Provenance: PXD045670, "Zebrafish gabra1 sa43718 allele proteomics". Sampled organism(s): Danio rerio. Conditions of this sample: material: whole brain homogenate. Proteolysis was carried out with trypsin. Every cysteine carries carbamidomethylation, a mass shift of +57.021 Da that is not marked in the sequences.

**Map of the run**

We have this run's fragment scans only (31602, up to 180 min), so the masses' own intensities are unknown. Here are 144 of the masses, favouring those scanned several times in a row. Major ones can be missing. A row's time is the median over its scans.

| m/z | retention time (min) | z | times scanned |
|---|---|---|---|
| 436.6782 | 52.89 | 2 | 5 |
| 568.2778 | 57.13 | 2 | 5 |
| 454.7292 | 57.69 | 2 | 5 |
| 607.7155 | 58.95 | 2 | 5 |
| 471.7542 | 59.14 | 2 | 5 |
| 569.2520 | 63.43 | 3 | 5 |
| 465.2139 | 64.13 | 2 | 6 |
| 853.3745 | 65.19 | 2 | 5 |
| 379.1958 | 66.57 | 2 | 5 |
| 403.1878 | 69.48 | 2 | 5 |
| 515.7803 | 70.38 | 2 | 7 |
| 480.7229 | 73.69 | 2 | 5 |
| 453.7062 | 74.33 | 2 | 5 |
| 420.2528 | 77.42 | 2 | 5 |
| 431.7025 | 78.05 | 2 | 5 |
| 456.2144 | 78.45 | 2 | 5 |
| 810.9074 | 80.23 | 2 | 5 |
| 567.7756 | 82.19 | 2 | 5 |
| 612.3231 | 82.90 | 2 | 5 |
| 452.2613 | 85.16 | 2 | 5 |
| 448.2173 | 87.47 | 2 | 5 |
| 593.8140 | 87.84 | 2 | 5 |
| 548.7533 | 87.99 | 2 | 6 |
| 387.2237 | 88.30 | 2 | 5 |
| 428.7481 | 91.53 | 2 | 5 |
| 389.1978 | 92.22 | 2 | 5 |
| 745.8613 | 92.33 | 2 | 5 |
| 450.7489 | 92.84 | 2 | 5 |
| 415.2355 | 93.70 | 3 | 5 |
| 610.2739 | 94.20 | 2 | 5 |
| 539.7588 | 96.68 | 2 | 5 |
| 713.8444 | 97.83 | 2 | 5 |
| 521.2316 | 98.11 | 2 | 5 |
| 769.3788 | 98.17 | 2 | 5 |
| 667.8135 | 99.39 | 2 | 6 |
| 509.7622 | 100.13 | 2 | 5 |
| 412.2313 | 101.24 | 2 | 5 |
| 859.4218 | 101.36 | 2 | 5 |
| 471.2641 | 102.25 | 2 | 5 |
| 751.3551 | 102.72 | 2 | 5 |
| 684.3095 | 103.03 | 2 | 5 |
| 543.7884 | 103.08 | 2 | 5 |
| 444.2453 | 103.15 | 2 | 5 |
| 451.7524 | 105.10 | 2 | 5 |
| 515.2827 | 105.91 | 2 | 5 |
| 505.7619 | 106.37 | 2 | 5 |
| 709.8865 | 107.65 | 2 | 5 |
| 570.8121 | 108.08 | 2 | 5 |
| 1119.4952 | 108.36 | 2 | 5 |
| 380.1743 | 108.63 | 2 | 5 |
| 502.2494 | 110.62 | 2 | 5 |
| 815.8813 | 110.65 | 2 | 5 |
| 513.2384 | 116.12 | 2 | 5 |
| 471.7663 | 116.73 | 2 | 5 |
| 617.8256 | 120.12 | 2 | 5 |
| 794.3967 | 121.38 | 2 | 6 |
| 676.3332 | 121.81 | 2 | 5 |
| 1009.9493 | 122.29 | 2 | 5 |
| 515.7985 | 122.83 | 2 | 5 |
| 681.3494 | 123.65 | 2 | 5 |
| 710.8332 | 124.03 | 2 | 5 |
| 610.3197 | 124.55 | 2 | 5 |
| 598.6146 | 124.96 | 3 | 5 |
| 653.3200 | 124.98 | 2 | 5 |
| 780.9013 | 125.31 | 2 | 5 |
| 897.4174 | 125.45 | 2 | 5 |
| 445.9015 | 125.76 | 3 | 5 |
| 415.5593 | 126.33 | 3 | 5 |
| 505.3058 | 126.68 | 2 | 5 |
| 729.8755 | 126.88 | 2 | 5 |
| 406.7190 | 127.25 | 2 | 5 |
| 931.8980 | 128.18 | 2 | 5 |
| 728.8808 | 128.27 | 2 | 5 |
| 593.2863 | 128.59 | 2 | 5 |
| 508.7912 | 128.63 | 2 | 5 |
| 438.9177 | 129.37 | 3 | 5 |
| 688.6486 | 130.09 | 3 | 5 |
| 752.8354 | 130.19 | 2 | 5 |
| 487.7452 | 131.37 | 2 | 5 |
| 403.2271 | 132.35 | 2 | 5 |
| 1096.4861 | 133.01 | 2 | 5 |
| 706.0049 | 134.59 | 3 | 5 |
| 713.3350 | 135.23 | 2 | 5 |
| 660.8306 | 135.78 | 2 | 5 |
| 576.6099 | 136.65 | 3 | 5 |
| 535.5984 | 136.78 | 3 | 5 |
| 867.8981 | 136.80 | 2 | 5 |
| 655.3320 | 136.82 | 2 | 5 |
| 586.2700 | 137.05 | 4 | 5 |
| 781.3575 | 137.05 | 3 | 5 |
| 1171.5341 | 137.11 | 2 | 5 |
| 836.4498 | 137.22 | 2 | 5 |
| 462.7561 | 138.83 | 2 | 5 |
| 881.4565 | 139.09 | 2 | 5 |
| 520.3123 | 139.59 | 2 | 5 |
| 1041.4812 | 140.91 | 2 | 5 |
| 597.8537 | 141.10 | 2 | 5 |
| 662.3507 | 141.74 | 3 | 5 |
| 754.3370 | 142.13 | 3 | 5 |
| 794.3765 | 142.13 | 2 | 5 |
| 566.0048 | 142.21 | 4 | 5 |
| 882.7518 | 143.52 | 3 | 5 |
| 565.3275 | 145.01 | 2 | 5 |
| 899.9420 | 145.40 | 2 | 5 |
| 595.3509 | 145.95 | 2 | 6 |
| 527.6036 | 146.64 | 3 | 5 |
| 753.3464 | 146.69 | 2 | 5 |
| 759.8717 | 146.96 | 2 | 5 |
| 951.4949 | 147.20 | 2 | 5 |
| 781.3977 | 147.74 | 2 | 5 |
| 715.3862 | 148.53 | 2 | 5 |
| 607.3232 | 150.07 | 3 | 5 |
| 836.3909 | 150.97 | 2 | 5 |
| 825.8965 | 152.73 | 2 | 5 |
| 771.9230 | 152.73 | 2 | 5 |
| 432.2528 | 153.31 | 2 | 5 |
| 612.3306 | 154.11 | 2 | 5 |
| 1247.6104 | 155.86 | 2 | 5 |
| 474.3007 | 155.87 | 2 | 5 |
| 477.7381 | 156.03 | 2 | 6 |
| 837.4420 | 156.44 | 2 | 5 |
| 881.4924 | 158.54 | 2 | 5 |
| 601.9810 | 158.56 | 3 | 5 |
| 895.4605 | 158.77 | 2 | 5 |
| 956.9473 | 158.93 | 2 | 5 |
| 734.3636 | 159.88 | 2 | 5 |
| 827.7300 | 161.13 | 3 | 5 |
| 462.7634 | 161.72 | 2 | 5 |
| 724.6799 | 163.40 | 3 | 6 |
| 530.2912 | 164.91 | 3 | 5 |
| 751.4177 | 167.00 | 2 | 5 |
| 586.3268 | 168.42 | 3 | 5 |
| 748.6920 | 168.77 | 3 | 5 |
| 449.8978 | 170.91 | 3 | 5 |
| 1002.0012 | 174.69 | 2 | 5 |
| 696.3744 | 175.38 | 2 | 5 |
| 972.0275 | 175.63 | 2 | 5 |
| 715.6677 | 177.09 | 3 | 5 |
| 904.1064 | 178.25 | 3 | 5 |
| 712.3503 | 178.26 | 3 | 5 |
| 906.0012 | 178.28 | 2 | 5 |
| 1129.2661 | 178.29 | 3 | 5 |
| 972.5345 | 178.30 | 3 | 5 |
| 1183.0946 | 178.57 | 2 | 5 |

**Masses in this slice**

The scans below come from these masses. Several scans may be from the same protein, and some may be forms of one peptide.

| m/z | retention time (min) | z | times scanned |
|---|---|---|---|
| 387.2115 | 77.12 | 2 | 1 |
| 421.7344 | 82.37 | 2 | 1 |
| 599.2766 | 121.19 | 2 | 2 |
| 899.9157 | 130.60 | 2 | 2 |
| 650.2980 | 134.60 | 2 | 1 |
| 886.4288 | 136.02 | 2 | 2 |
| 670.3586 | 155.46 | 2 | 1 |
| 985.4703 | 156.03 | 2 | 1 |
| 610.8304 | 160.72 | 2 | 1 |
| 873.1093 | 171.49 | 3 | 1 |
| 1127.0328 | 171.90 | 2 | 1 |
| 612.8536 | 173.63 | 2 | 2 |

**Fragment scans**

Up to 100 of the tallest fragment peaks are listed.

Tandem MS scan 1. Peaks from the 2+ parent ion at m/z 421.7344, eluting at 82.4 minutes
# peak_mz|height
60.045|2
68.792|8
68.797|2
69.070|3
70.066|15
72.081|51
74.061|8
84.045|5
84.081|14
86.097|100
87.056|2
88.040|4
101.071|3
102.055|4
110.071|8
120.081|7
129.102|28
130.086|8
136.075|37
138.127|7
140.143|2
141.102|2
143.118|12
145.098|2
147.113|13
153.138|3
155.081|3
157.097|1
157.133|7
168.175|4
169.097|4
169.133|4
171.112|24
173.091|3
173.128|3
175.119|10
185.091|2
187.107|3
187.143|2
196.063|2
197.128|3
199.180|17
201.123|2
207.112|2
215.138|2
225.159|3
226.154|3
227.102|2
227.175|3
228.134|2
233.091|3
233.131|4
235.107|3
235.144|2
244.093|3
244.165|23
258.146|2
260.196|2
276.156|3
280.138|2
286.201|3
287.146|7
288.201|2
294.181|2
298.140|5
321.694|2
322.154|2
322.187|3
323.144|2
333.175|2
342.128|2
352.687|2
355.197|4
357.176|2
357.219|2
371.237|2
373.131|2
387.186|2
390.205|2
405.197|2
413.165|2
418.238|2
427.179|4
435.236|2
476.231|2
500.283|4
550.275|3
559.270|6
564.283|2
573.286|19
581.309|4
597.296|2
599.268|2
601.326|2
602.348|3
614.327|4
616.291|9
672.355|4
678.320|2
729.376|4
Peak identities: 147.113 -> y1, 244.165 -> y2, 616.291 -> y5, 729.376 -> y6, 227.175 -> b2, 129.102 -> y1-H2O, 130.086 -> y1-NH3, 226.154 -> y2-H2O, 355.197 -> y3-H2O, 599.268 -> y5-NH3, 199.180 -> a2, 357.176 -> int LNE, 373.131 -> int NEE, 70.066 -> immonium P, 84.045 -> immonium E-H2O, 84.081 -> immonium K-NH3, 86.097 -> immonium L/I, 87.056 -> immonium N, 102.055 -> immonium E
Putative peptide: ILNEEPK [98%]
Source protein: Rhodopsin kinase grk7a (grk7a, Q49HM9)

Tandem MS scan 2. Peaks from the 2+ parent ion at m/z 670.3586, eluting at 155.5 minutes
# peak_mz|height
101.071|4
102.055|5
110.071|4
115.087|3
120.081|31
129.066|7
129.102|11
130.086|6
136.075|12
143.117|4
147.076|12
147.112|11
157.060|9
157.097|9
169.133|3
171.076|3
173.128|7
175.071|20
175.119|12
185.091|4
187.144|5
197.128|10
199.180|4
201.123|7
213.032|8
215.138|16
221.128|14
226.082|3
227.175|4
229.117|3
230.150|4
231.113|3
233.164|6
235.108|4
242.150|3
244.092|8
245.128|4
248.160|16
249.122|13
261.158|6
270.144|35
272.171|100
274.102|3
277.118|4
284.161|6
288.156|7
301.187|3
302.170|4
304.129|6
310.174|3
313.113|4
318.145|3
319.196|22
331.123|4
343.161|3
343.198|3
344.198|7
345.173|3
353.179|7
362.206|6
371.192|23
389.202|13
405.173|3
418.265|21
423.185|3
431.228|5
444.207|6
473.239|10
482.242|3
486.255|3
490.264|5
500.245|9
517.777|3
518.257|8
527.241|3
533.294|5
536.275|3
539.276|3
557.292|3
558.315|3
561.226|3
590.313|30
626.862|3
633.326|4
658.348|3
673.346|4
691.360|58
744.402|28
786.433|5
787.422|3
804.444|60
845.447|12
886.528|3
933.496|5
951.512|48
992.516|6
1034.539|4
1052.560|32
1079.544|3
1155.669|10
Peak identities: 147.112 -> y1, 248.160 -> y2, 319.196 -> y3, 418.265 -> y4, 533.294 -> y5, 590.313 -> y6, 691.360 -> y7, 804.444 -> y8, 951.512 -> y9, 1052.560 -> y10, 175.071 -> b2, 288.156 -> b3, 389.202 -> b4, 536.275 -> b5, 129.102 -> y1-H2O, 130.086 -> y1-NH3, 230.150 -> y2-H2O, 301.187 -> y3-H2O, 302.170 -> y3-NH3, 673.346 -> y7-H2O, 786.433 -> y8-H2O, 787.422 -> y8-NH3, 933.496 -> y9-H2O, 517.777 -> y10-H2O^2, 157.060 -> b2-H2O, 270.144 -> b3-H2O, 371.192 -> b4-H2O, 518.257 -> b5-H2O, 147.076 -> a2, 173.128 -> int SL-CO, 187.144 -> int LT-CO, 197.128 -> int LT-H2O, 201.123 -> int SL, 215.138 -> int LT, 221.128 -> int TF-CO, 231.113 -> int TF-H2O, 233.164 -> int FL-CO, 249.122 -> int TF, 261.158 -> int FL, 274.102 -> int TGD, 343.161 -> int GDVA, 344.198 -> int LTF-H2O, 362.206 -> int LTF, 120.081 -> immonium F
Putative peptide: SSLTFLTGDVATK [99%]
Source protein: Rhodopsin kinase grk7a (grk7a, Q49HM9)

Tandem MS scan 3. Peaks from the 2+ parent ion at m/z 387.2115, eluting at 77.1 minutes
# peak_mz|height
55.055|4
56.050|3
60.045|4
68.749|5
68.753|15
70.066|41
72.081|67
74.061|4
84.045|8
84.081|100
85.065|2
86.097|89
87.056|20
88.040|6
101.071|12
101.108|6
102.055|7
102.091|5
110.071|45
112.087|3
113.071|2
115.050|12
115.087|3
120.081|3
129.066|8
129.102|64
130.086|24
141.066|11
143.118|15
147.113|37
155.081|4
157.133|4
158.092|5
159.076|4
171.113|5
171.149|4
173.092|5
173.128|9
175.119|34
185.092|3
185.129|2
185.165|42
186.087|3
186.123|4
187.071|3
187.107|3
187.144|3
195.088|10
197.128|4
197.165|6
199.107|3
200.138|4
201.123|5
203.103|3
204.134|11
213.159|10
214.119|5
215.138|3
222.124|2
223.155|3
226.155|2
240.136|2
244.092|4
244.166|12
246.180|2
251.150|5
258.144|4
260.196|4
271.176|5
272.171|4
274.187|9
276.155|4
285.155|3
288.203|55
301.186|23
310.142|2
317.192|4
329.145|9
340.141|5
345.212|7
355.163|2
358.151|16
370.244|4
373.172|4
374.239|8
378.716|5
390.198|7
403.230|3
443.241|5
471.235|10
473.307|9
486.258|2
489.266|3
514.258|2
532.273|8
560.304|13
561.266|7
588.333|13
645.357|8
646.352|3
Peak identities: 147.113 -> y1, 260.196 -> y2, 374.239 -> y3, 473.307 -> y4, 588.333 -> y5, 115.050 -> b2, 186.087 -> b3, 129.102 -> y1-H2O, 130.086 -> y1-NH3, 87.056 -> a2, 158.092 -> a3, 244.092 -> int GAD, 329.145 -> int DVN, 72.081 -> immonium V, 84.081 -> immonium K-NH3, 86.097 -> immonium L/I, 88.040 -> immonium D, 101.108 -> immonium K
Putative peptide: GGADVNIK [99%]
Source protein: U1 small nuclear ribonucleoprotein 70 kDa (snrnp70, Q6DRE8)

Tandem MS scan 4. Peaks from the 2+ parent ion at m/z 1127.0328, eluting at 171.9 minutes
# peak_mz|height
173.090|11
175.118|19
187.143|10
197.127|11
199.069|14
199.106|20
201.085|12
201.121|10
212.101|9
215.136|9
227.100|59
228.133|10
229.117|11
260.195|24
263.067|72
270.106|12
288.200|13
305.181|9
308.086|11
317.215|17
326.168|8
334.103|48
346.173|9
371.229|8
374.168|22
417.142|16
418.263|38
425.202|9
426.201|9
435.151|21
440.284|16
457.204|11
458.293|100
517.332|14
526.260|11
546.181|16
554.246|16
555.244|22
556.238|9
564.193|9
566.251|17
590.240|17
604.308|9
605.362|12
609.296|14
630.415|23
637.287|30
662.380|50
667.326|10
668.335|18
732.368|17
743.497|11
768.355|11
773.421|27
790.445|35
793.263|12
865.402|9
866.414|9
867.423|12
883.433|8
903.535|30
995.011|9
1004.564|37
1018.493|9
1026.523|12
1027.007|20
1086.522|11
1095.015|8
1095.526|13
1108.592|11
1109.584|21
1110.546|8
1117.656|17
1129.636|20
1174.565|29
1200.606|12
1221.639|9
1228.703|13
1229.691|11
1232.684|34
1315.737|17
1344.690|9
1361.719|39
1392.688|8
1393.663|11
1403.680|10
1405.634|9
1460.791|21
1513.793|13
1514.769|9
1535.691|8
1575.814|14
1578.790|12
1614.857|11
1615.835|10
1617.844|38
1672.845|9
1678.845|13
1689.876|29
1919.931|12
Peak identities: 260.195 -> y2, 458.293 -> y4, 605.362 -> y5, 662.380 -> y6, 790.445 -> y7, 903.535 -> y8, 1004.564 -> y9, 1117.656 -> y10, 1232.684 -> y11, 1361.719 -> y12, 1460.791 -> y13, 1575.814 -> y14, 1689.876 -> y15, 1919.931 -> y17, 263.067 -> b2, 334.103 -> b3, 435.151 -> b4, 564.193 -> b5, 793.263 -> b7, 440.284 -> y4-H2O, 773.421 -> y7-NH3, 1344.690 -> y12-NH3, 1672.845 -> y15-NH3, 199.069 -> b2-CH4SO, 270.106 -> b3-CH4SO, 417.142 -> b4-H2O, 546.181 -> b5-H2O, 173.090 -> int AT, 187.143 -> int LT-CO, 197.127 -> int LT-H2O, 199.106 -> int PT, 201.121 -> int VE-CO, 215.136 -> int LT, 229.117 -> int VE, 346.173 -> int FPT
Putative peptide: M(ox)DATENDVEDLTIQGFPTIK [99%]
Source protein: Protein disulfide-isomerase A2 isoform X1 (pdia2, A0AC58HIL2)

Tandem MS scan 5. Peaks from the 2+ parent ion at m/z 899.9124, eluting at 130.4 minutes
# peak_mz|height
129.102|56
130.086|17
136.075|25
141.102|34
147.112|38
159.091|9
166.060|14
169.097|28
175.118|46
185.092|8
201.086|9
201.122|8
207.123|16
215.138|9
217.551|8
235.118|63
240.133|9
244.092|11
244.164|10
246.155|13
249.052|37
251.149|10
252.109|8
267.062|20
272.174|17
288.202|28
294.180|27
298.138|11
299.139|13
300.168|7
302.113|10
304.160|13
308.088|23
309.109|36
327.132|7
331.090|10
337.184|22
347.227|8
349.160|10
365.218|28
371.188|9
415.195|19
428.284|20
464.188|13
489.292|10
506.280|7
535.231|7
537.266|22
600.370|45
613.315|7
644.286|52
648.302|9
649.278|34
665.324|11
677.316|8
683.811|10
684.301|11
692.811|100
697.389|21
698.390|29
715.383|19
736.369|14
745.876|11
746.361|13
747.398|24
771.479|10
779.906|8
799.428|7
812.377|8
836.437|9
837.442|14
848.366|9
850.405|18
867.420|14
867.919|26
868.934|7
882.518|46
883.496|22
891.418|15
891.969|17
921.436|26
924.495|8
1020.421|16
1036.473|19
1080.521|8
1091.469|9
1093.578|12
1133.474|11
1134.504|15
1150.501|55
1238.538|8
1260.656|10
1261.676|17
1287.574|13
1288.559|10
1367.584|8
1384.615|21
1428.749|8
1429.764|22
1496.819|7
Peak identities: 147.112 -> y1, 294.180 -> y2, 365.218 -> y3, 537.266 -> y5, 665.324 -> y6, 736.369 -> y7, 850.405 -> y8, 921.436 -> y9, 1036.473 -> y10, 1150.501 -> y11, 1287.574 -> y12, 644.286 -> y12^2, 1384.615 -> y13, 692.811 -> y13^2, 300.168 -> b2, 415.195 -> b3, 1134.504 -> b10, 129.102 -> y1-H2O, 130.086 -> y1-NH3, 648.302 -> y6-NH3, 1133.474 -> y11-NH3, 1367.584 -> y13-NH3, 683.811 -> y13-H2O^2, 684.301 -> y13-NH3^2, 272.174 -> a2, 244.092 -> int GDA, 349.160 -> int PHN, 464.188 -> int DPHN, 159.091 -> immonium W
Putative peptide: LWDPHNDANAQGDAFK [99%]
Source protein: U1 small nuclear ribonucleoprotein 70 kDa (snrnp70, Q6DRE8)

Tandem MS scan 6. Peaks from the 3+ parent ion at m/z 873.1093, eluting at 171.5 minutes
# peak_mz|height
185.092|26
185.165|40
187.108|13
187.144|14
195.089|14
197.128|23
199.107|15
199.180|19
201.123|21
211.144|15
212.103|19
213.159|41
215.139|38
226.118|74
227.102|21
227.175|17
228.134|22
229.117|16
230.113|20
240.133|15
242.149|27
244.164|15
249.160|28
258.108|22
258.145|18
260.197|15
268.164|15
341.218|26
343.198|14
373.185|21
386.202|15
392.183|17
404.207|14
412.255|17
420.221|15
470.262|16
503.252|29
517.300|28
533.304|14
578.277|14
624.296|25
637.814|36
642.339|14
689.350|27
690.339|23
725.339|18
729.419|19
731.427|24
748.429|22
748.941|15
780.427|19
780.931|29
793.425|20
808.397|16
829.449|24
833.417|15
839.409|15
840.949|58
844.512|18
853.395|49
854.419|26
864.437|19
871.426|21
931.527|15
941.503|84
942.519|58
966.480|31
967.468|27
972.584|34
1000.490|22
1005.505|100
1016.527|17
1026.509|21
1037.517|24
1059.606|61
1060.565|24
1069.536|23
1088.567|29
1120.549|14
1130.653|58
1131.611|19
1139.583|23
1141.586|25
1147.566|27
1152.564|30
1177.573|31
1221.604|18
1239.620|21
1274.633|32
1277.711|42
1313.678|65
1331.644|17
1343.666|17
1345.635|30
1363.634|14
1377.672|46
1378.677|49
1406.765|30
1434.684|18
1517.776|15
Peak identities: 404.207 -> y3, 1177.573 -> y10, 1274.633 -> y11, 637.814 -> y11^2, 1331.644 -> y12, 412.255 -> b4, 854.419 -> b8, 1026.509 -> b10, 1139.583 -> b11, 1343.666 -> b13, 258.145 -> y2-NH3, 386.202 -> y3-H2O, 199.107 -> b2-NH3
Putative peptide: KSPVPEDTTALFGPPLETAFDEQK [90%]
Source protein: SH3-containing GRB2-like protein 3-interacting protein 1 (sgip1a, A0A8M3BAF6)
Apparently also in the isolation window: GHSGWVTQIATTPQFPDM(ox)ILSASR (3+, m/z 872.77): 195.089 -> b2, 420.221 -> y4, 533.304 -> y5, 793.425 -> y7, 853.395 -> b8, 966.480 -> b9, 1005.505 -> y9, 1037.517 -> b10, 1152.564 -> y10, 1377.672 -> y12

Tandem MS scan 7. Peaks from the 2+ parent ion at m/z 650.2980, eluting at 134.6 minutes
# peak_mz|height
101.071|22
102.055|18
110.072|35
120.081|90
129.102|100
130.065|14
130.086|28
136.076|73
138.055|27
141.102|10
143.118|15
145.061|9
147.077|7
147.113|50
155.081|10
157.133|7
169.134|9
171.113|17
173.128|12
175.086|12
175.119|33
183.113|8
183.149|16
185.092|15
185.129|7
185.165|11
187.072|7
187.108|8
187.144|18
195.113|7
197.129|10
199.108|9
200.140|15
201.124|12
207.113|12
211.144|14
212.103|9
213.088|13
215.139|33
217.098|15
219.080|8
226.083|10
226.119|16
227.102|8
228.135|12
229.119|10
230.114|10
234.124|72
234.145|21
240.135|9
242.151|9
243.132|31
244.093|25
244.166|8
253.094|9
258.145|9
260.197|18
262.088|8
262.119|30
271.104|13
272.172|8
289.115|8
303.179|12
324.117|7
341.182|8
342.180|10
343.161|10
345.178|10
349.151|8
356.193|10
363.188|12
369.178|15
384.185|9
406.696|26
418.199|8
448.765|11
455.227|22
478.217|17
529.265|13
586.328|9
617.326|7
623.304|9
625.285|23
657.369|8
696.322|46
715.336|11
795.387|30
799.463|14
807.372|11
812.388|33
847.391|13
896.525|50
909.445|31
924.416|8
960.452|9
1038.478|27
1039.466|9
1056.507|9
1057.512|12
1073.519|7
Peak identities: 147.113 -> y1, 234.145 -> y2, 363.188 -> y3, 478.217 -> y4, 625.285 -> y5, 696.322 -> y6, 795.387 -> y7, 1038.478 -> y9, 262.119 -> b2, 129.102 -> y1-H2O, 130.086 -> y1-NH3, 345.178 -> y3-H2O, 234.124 -> a2, 343.161 -> int NEV, 102.055 -> immonium E, 120.081 -> immonium F
Putative peptide: NFNEVAFDESK [99%]
Source protein: Protein disulfide-isomerase A2 isoform X1 (pdia2, A0AC58HIL2)

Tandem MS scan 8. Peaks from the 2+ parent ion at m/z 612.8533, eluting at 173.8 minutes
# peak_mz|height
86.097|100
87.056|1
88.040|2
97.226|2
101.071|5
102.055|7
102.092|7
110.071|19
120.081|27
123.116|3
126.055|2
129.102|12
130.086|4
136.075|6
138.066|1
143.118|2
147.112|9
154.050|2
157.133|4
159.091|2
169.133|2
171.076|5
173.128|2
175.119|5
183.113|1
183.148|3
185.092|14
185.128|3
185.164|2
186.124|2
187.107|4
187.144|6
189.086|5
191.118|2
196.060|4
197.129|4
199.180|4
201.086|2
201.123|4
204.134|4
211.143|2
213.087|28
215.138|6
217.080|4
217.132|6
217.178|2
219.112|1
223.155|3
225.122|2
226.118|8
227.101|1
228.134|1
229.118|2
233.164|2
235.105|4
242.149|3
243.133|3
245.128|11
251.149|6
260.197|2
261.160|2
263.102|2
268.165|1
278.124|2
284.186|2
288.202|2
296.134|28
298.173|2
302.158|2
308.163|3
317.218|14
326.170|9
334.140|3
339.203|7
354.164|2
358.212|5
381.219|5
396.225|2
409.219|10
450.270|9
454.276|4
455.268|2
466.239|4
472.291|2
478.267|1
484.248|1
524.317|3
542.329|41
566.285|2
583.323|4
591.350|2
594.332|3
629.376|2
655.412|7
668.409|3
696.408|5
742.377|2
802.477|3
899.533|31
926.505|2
Peak identities: 147.112 -> y1, 204.134 -> y2, 317.218 -> y3, 542.329 -> y5, 655.412 -> y6, 802.477 -> y7, 899.533 -> y8, 450.270 -> y8^2, 213.087 -> b2, 326.170 -> b3, 129.102 -> y1-H2O, 130.086 -> y1-NH3, 186.124 -> y2-H2O, 187.107 -> y2-NH3, 308.163 -> b3-H2O, 88.040 -> a1, 185.092 -> a2, 298.173 -> a3, 183.148 -> int PI-CO, 211.143 -> int PI, 217.132 -> int PF-CO, 226.118 -> int PQ, 233.164 -> int FL-CO, 242.149 -> int QL, 245.128 -> int PF, 261.160 -> int FL, 339.203 -> int LPQ, 358.212 -> int IPF, 396.225 -> int PQLG, 583.323 -> int PFLPQ, 696.408 -> int PFLPQL, 86.097 -> immonium L/I, 101.071 -> immonium Q, 120.081 -> immonium F
Putative peptide: DPIPFLPQLGK [99%]
Source protein: U1 small nuclear ribonucleoprotein 70 kDa (snrnp70, Q6DRE8)

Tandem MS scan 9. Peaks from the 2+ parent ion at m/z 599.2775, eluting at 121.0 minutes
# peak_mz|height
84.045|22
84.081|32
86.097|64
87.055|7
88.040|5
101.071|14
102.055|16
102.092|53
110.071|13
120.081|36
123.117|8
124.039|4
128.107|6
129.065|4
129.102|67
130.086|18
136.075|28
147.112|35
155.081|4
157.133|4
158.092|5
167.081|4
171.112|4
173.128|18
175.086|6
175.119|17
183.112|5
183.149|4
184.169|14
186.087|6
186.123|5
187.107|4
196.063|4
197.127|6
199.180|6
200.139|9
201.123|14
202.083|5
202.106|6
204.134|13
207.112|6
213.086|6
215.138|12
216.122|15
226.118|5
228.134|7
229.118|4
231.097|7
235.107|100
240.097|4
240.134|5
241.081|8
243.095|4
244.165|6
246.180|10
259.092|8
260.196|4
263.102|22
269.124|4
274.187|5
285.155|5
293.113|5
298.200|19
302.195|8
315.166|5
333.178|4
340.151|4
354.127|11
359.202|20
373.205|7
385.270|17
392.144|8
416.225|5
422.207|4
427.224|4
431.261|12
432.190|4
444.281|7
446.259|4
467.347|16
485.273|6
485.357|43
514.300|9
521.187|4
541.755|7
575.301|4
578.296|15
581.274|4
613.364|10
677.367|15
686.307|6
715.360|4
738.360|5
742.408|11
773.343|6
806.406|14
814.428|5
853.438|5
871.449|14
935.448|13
Peak identities: 147.112 -> y1, 246.180 -> y2, 431.261 -> y4, 578.296 -> y5, 677.367 -> y6, 806.406 -> y7, 935.448 -> y8, 263.102 -> b2, 392.144 -> b3, 521.187 -> b4, 129.102 -> y1-H2O, 130.086 -> y1-NH3, 514.300 -> y5-CH4SO, 613.364 -> y6-CH4SO, 742.408 -> y7-CH4SO, 871.449 -> y8-CH4SO, 88.040 -> a1, 235.107 -> a2, 285.155 -> int GQV, 432.190 -> int VM(ox)GQ, 84.045 -> immonium E-H2O, 84.081 -> immonium K-NH3, 101.071 -> immonium Q, 102.055 -> immonium E, 120.081 -> immonium F
Putative peptide: DFEEVM(ox)GQVK [99%]
Source protein: Rhodopsin kinase grk7a (grk7a, Q49HM9)

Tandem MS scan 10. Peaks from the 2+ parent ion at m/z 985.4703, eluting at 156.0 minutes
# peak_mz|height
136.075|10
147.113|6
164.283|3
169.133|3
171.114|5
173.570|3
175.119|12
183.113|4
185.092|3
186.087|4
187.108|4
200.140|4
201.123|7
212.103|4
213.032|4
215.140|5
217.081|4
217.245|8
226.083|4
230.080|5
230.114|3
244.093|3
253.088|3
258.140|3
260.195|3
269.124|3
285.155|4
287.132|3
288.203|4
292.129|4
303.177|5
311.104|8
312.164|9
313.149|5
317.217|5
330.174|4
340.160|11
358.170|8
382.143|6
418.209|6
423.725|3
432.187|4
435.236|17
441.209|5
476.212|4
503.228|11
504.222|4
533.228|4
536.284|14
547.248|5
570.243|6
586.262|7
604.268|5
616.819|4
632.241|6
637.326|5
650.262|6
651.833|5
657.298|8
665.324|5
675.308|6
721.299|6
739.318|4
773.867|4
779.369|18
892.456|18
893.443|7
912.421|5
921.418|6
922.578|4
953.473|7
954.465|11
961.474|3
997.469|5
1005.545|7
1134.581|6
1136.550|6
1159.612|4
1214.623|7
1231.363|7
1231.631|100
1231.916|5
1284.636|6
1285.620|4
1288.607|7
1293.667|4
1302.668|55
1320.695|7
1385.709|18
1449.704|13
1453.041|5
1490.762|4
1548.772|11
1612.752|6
Peak identities: 175.119 -> y1, 435.236 -> y3, 536.284 -> y4, 665.324 -> y5, 779.369 -> y6, 892.456 -> y7, 1005.545 -> y8, 1134.581 -> y9, 1231.631 -> y10, 1302.668 -> y11, 651.833 -> y11^2, 1449.704 -> y12, 1612.752 -> y13, 230.114 -> b3, 287.132 -> b4, 358.170 -> b5, 739.318 -> b8, 418.209 -> y3-NH3, 1214.623 -> y10-NH3, 1385.709 -> y12-CH4SO, 1548.772 -> y13-CH4SO, 912.421 -> y16-H2O^2, 212.103 -> b3-H2O, 269.124 -> b4-H2O, 340.160 -> b5-H2O, 503.228 -> b6-H2O, 650.262 -> b7-H2O, 675.308 -> b8-CH4SO, 721.299 -> b8-H2O, 1288.607 -> b13-NH3, 330.174 -> a5, 953.473 -> p-CH4SO^2, 226.083 -> int NE-H2O, 244.093 -> int NE, 292.129 -> int GAY, 311.104 -> int YM(ox), 382.143 -> int AYM(ox), 136.075 -> immonium Y
Putative peptide: AGTGAYM(ox)APEILNETPYR [99%]
Source protein: Rhodopsin kinase grk7a (grk7a, Q49HM9)

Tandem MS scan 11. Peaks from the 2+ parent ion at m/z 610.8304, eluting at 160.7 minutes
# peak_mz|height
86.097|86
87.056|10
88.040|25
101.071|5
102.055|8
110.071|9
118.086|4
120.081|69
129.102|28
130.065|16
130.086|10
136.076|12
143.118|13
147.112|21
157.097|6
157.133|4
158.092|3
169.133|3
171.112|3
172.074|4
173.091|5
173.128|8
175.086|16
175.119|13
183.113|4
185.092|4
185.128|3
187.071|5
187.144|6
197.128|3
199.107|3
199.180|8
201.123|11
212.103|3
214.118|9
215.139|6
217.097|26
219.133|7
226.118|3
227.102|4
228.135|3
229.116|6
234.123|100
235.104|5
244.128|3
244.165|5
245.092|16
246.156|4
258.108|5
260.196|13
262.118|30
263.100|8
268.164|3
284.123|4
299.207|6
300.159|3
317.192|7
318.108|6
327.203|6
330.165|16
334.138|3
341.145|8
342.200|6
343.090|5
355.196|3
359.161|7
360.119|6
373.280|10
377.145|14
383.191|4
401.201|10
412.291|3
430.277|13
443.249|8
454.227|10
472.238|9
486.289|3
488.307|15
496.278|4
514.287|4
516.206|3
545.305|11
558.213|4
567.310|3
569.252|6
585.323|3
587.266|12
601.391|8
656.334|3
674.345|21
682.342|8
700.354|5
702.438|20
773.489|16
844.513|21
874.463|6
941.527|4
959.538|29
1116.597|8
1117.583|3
Peak identities: 147.112 -> y1, 260.196 -> y2, 373.280 -> y3, 488.307 -> y4, 601.391 -> y5, 702.438 -> y6, 844.513 -> y8, 959.538 -> y9, 262.118 -> b2, 377.145 -> b3, 129.102 -> y1-H2O, 130.086 -> y1-NH3, 941.527 -> y9-H2O, 245.092 -> b2-NH3, 360.119 -> b3-NH3, 87.056 -> a1, 234.123 -> a2, 173.091 -> int AT, 187.071 -> int DA, 187.144 -> int TI-CO, 197.128 -> int TI-H2O, 201.123 -> int ID-CO, 215.139 -> int TI, 226.118 -> int AAT-H2O, 229.116 -> int ID, 244.128 -> int AAT, 258.108 -> int DAA, 263.100 -> int FD, 330.165 -> int TID, 334.138 -> int FDA, 342.200 -> int IDI, 401.201 -> int ATID, 443.249 -> int TIDI, 86.097 -> immonium L/I, 88.040 -> immonium D, 120.081 -> immonium F
Putative peptide: NFDAATIDIIK [99%]
Source protein: Rhodopsin kinase grk7a (grk7a, Q49HM9)
Apparently also in the isolation window: GVGIISEGNETVEDIAAR (3+, m/z 610.65): 157.097 -> b2, 175.119 -> y1, 214.118 -> b3, 246.156 -> y2, 317.192 -> y3, 327.203 -> b4, 430.277 -> y4, 545.305 -> y5, 674.345 -> y6, 874.463 -> y8

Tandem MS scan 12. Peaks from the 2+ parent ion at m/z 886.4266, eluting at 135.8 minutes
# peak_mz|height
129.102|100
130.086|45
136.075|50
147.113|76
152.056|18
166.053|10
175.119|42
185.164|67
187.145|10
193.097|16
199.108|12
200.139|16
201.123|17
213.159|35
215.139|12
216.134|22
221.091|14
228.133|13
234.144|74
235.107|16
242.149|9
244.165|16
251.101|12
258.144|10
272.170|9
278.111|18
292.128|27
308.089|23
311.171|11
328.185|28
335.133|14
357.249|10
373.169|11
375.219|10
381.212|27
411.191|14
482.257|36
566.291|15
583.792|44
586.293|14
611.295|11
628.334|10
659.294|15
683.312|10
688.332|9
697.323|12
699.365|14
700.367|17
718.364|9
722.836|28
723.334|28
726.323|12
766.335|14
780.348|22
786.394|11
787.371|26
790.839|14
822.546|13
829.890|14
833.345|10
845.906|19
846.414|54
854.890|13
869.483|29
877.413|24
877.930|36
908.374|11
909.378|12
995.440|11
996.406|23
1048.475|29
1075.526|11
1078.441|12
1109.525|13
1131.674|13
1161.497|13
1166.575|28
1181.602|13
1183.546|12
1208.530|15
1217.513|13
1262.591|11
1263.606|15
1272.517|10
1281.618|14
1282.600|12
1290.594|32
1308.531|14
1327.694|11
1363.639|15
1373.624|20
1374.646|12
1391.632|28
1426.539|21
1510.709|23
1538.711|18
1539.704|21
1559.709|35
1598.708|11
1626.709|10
Peak identities: 147.113 -> y1, 234.144 -> y2, 381.212 -> y3, 482.257 -> y4, 611.295 -> y5, 1166.575 -> y10, 583.792 -> y10^2, 1281.618 -> y11, 722.836 -> y12^2, 1559.709 -> y13, 780.348 -> y13^2, 829.890 -> y14^2, 213.159 -> b2, 328.185 -> b3, 1048.475 -> b9, 1290.594 -> b11, 1391.632 -> b12, 1538.711 -> b13, 129.102 -> y1-H2O, 130.086 -> y1-NH3, 216.134 -> y2-H2O, 1263.606 -> y11-H2O, 1373.624 -> b12-H2O, 185.164 -> a2, 1262.591 -> a11, 1363.639 -> a12, 1510.709 -> a13, 877.413 -> p-H2O^2, 235.107 -> int FS, 136.075 -> immonium Y, 723.334 -> y12^2 M+1, 1539.704 -> b13 M+1
Putative peptide: IVDYDGNRDLETFSK [99%]
Source protein: Protein disulfide-isomerase A2 isoform X1 (pdia2, A0AC58HIL2)

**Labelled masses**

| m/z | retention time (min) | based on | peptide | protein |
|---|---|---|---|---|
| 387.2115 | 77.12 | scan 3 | GGADVNIK | snrnp70 |
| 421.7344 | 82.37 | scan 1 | ILNEEPK | grk7a |
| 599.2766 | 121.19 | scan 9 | DFEEVM(ox)GQVK | grk7a |
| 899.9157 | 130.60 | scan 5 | LWDPHNDANAQGDAFK | snrnp70 |
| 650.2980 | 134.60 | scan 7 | NFNEVAFDESK | pdia2 |
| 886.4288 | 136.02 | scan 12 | IVDYDGNRDLETFSK | pdia2 |
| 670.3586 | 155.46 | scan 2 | SSLTFLTGDVATK | grk7a |
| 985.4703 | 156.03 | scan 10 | AGTGAYM(ox)APEILNETPYR | grk7a |
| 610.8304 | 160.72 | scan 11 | NFDAATIDIIK | grk7a |
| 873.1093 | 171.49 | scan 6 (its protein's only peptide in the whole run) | KSPVPEDTTALFGPPLETAFDEQK | sgip1a (rests on one peptide) |
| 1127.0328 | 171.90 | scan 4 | M(ox)DATENDVEDLTIQGFPTIK | pdia2 |
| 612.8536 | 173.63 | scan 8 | DPIPFLPQLGK | snrnp70 |

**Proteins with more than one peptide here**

- Scans 1, 2, 9, 10 and 11: 5 peptides of Rhodopsin kinase grk7a (grk7a, Q49HM9). These scans cover residues 117-129, 137-146, 346-363, 404-410 and 415-425 of its 549 residues.
- Scans 3, 5 and 8: 3 peptides of U1 small nuclear ribonucleoprotein 70 kDa (snrnp70, Q6DRE8). These scans cover residues 17-27, 88-103 and 202-209 of its 495 residues.
- Scans 4, 7 and 12: 3 peptides of Protein disulfide-isomerase A2 isoform X1 (pdia2, A0AC58HIL2). These scans cover residues 411-421, 460-479 and 489-503 of its 555 residues.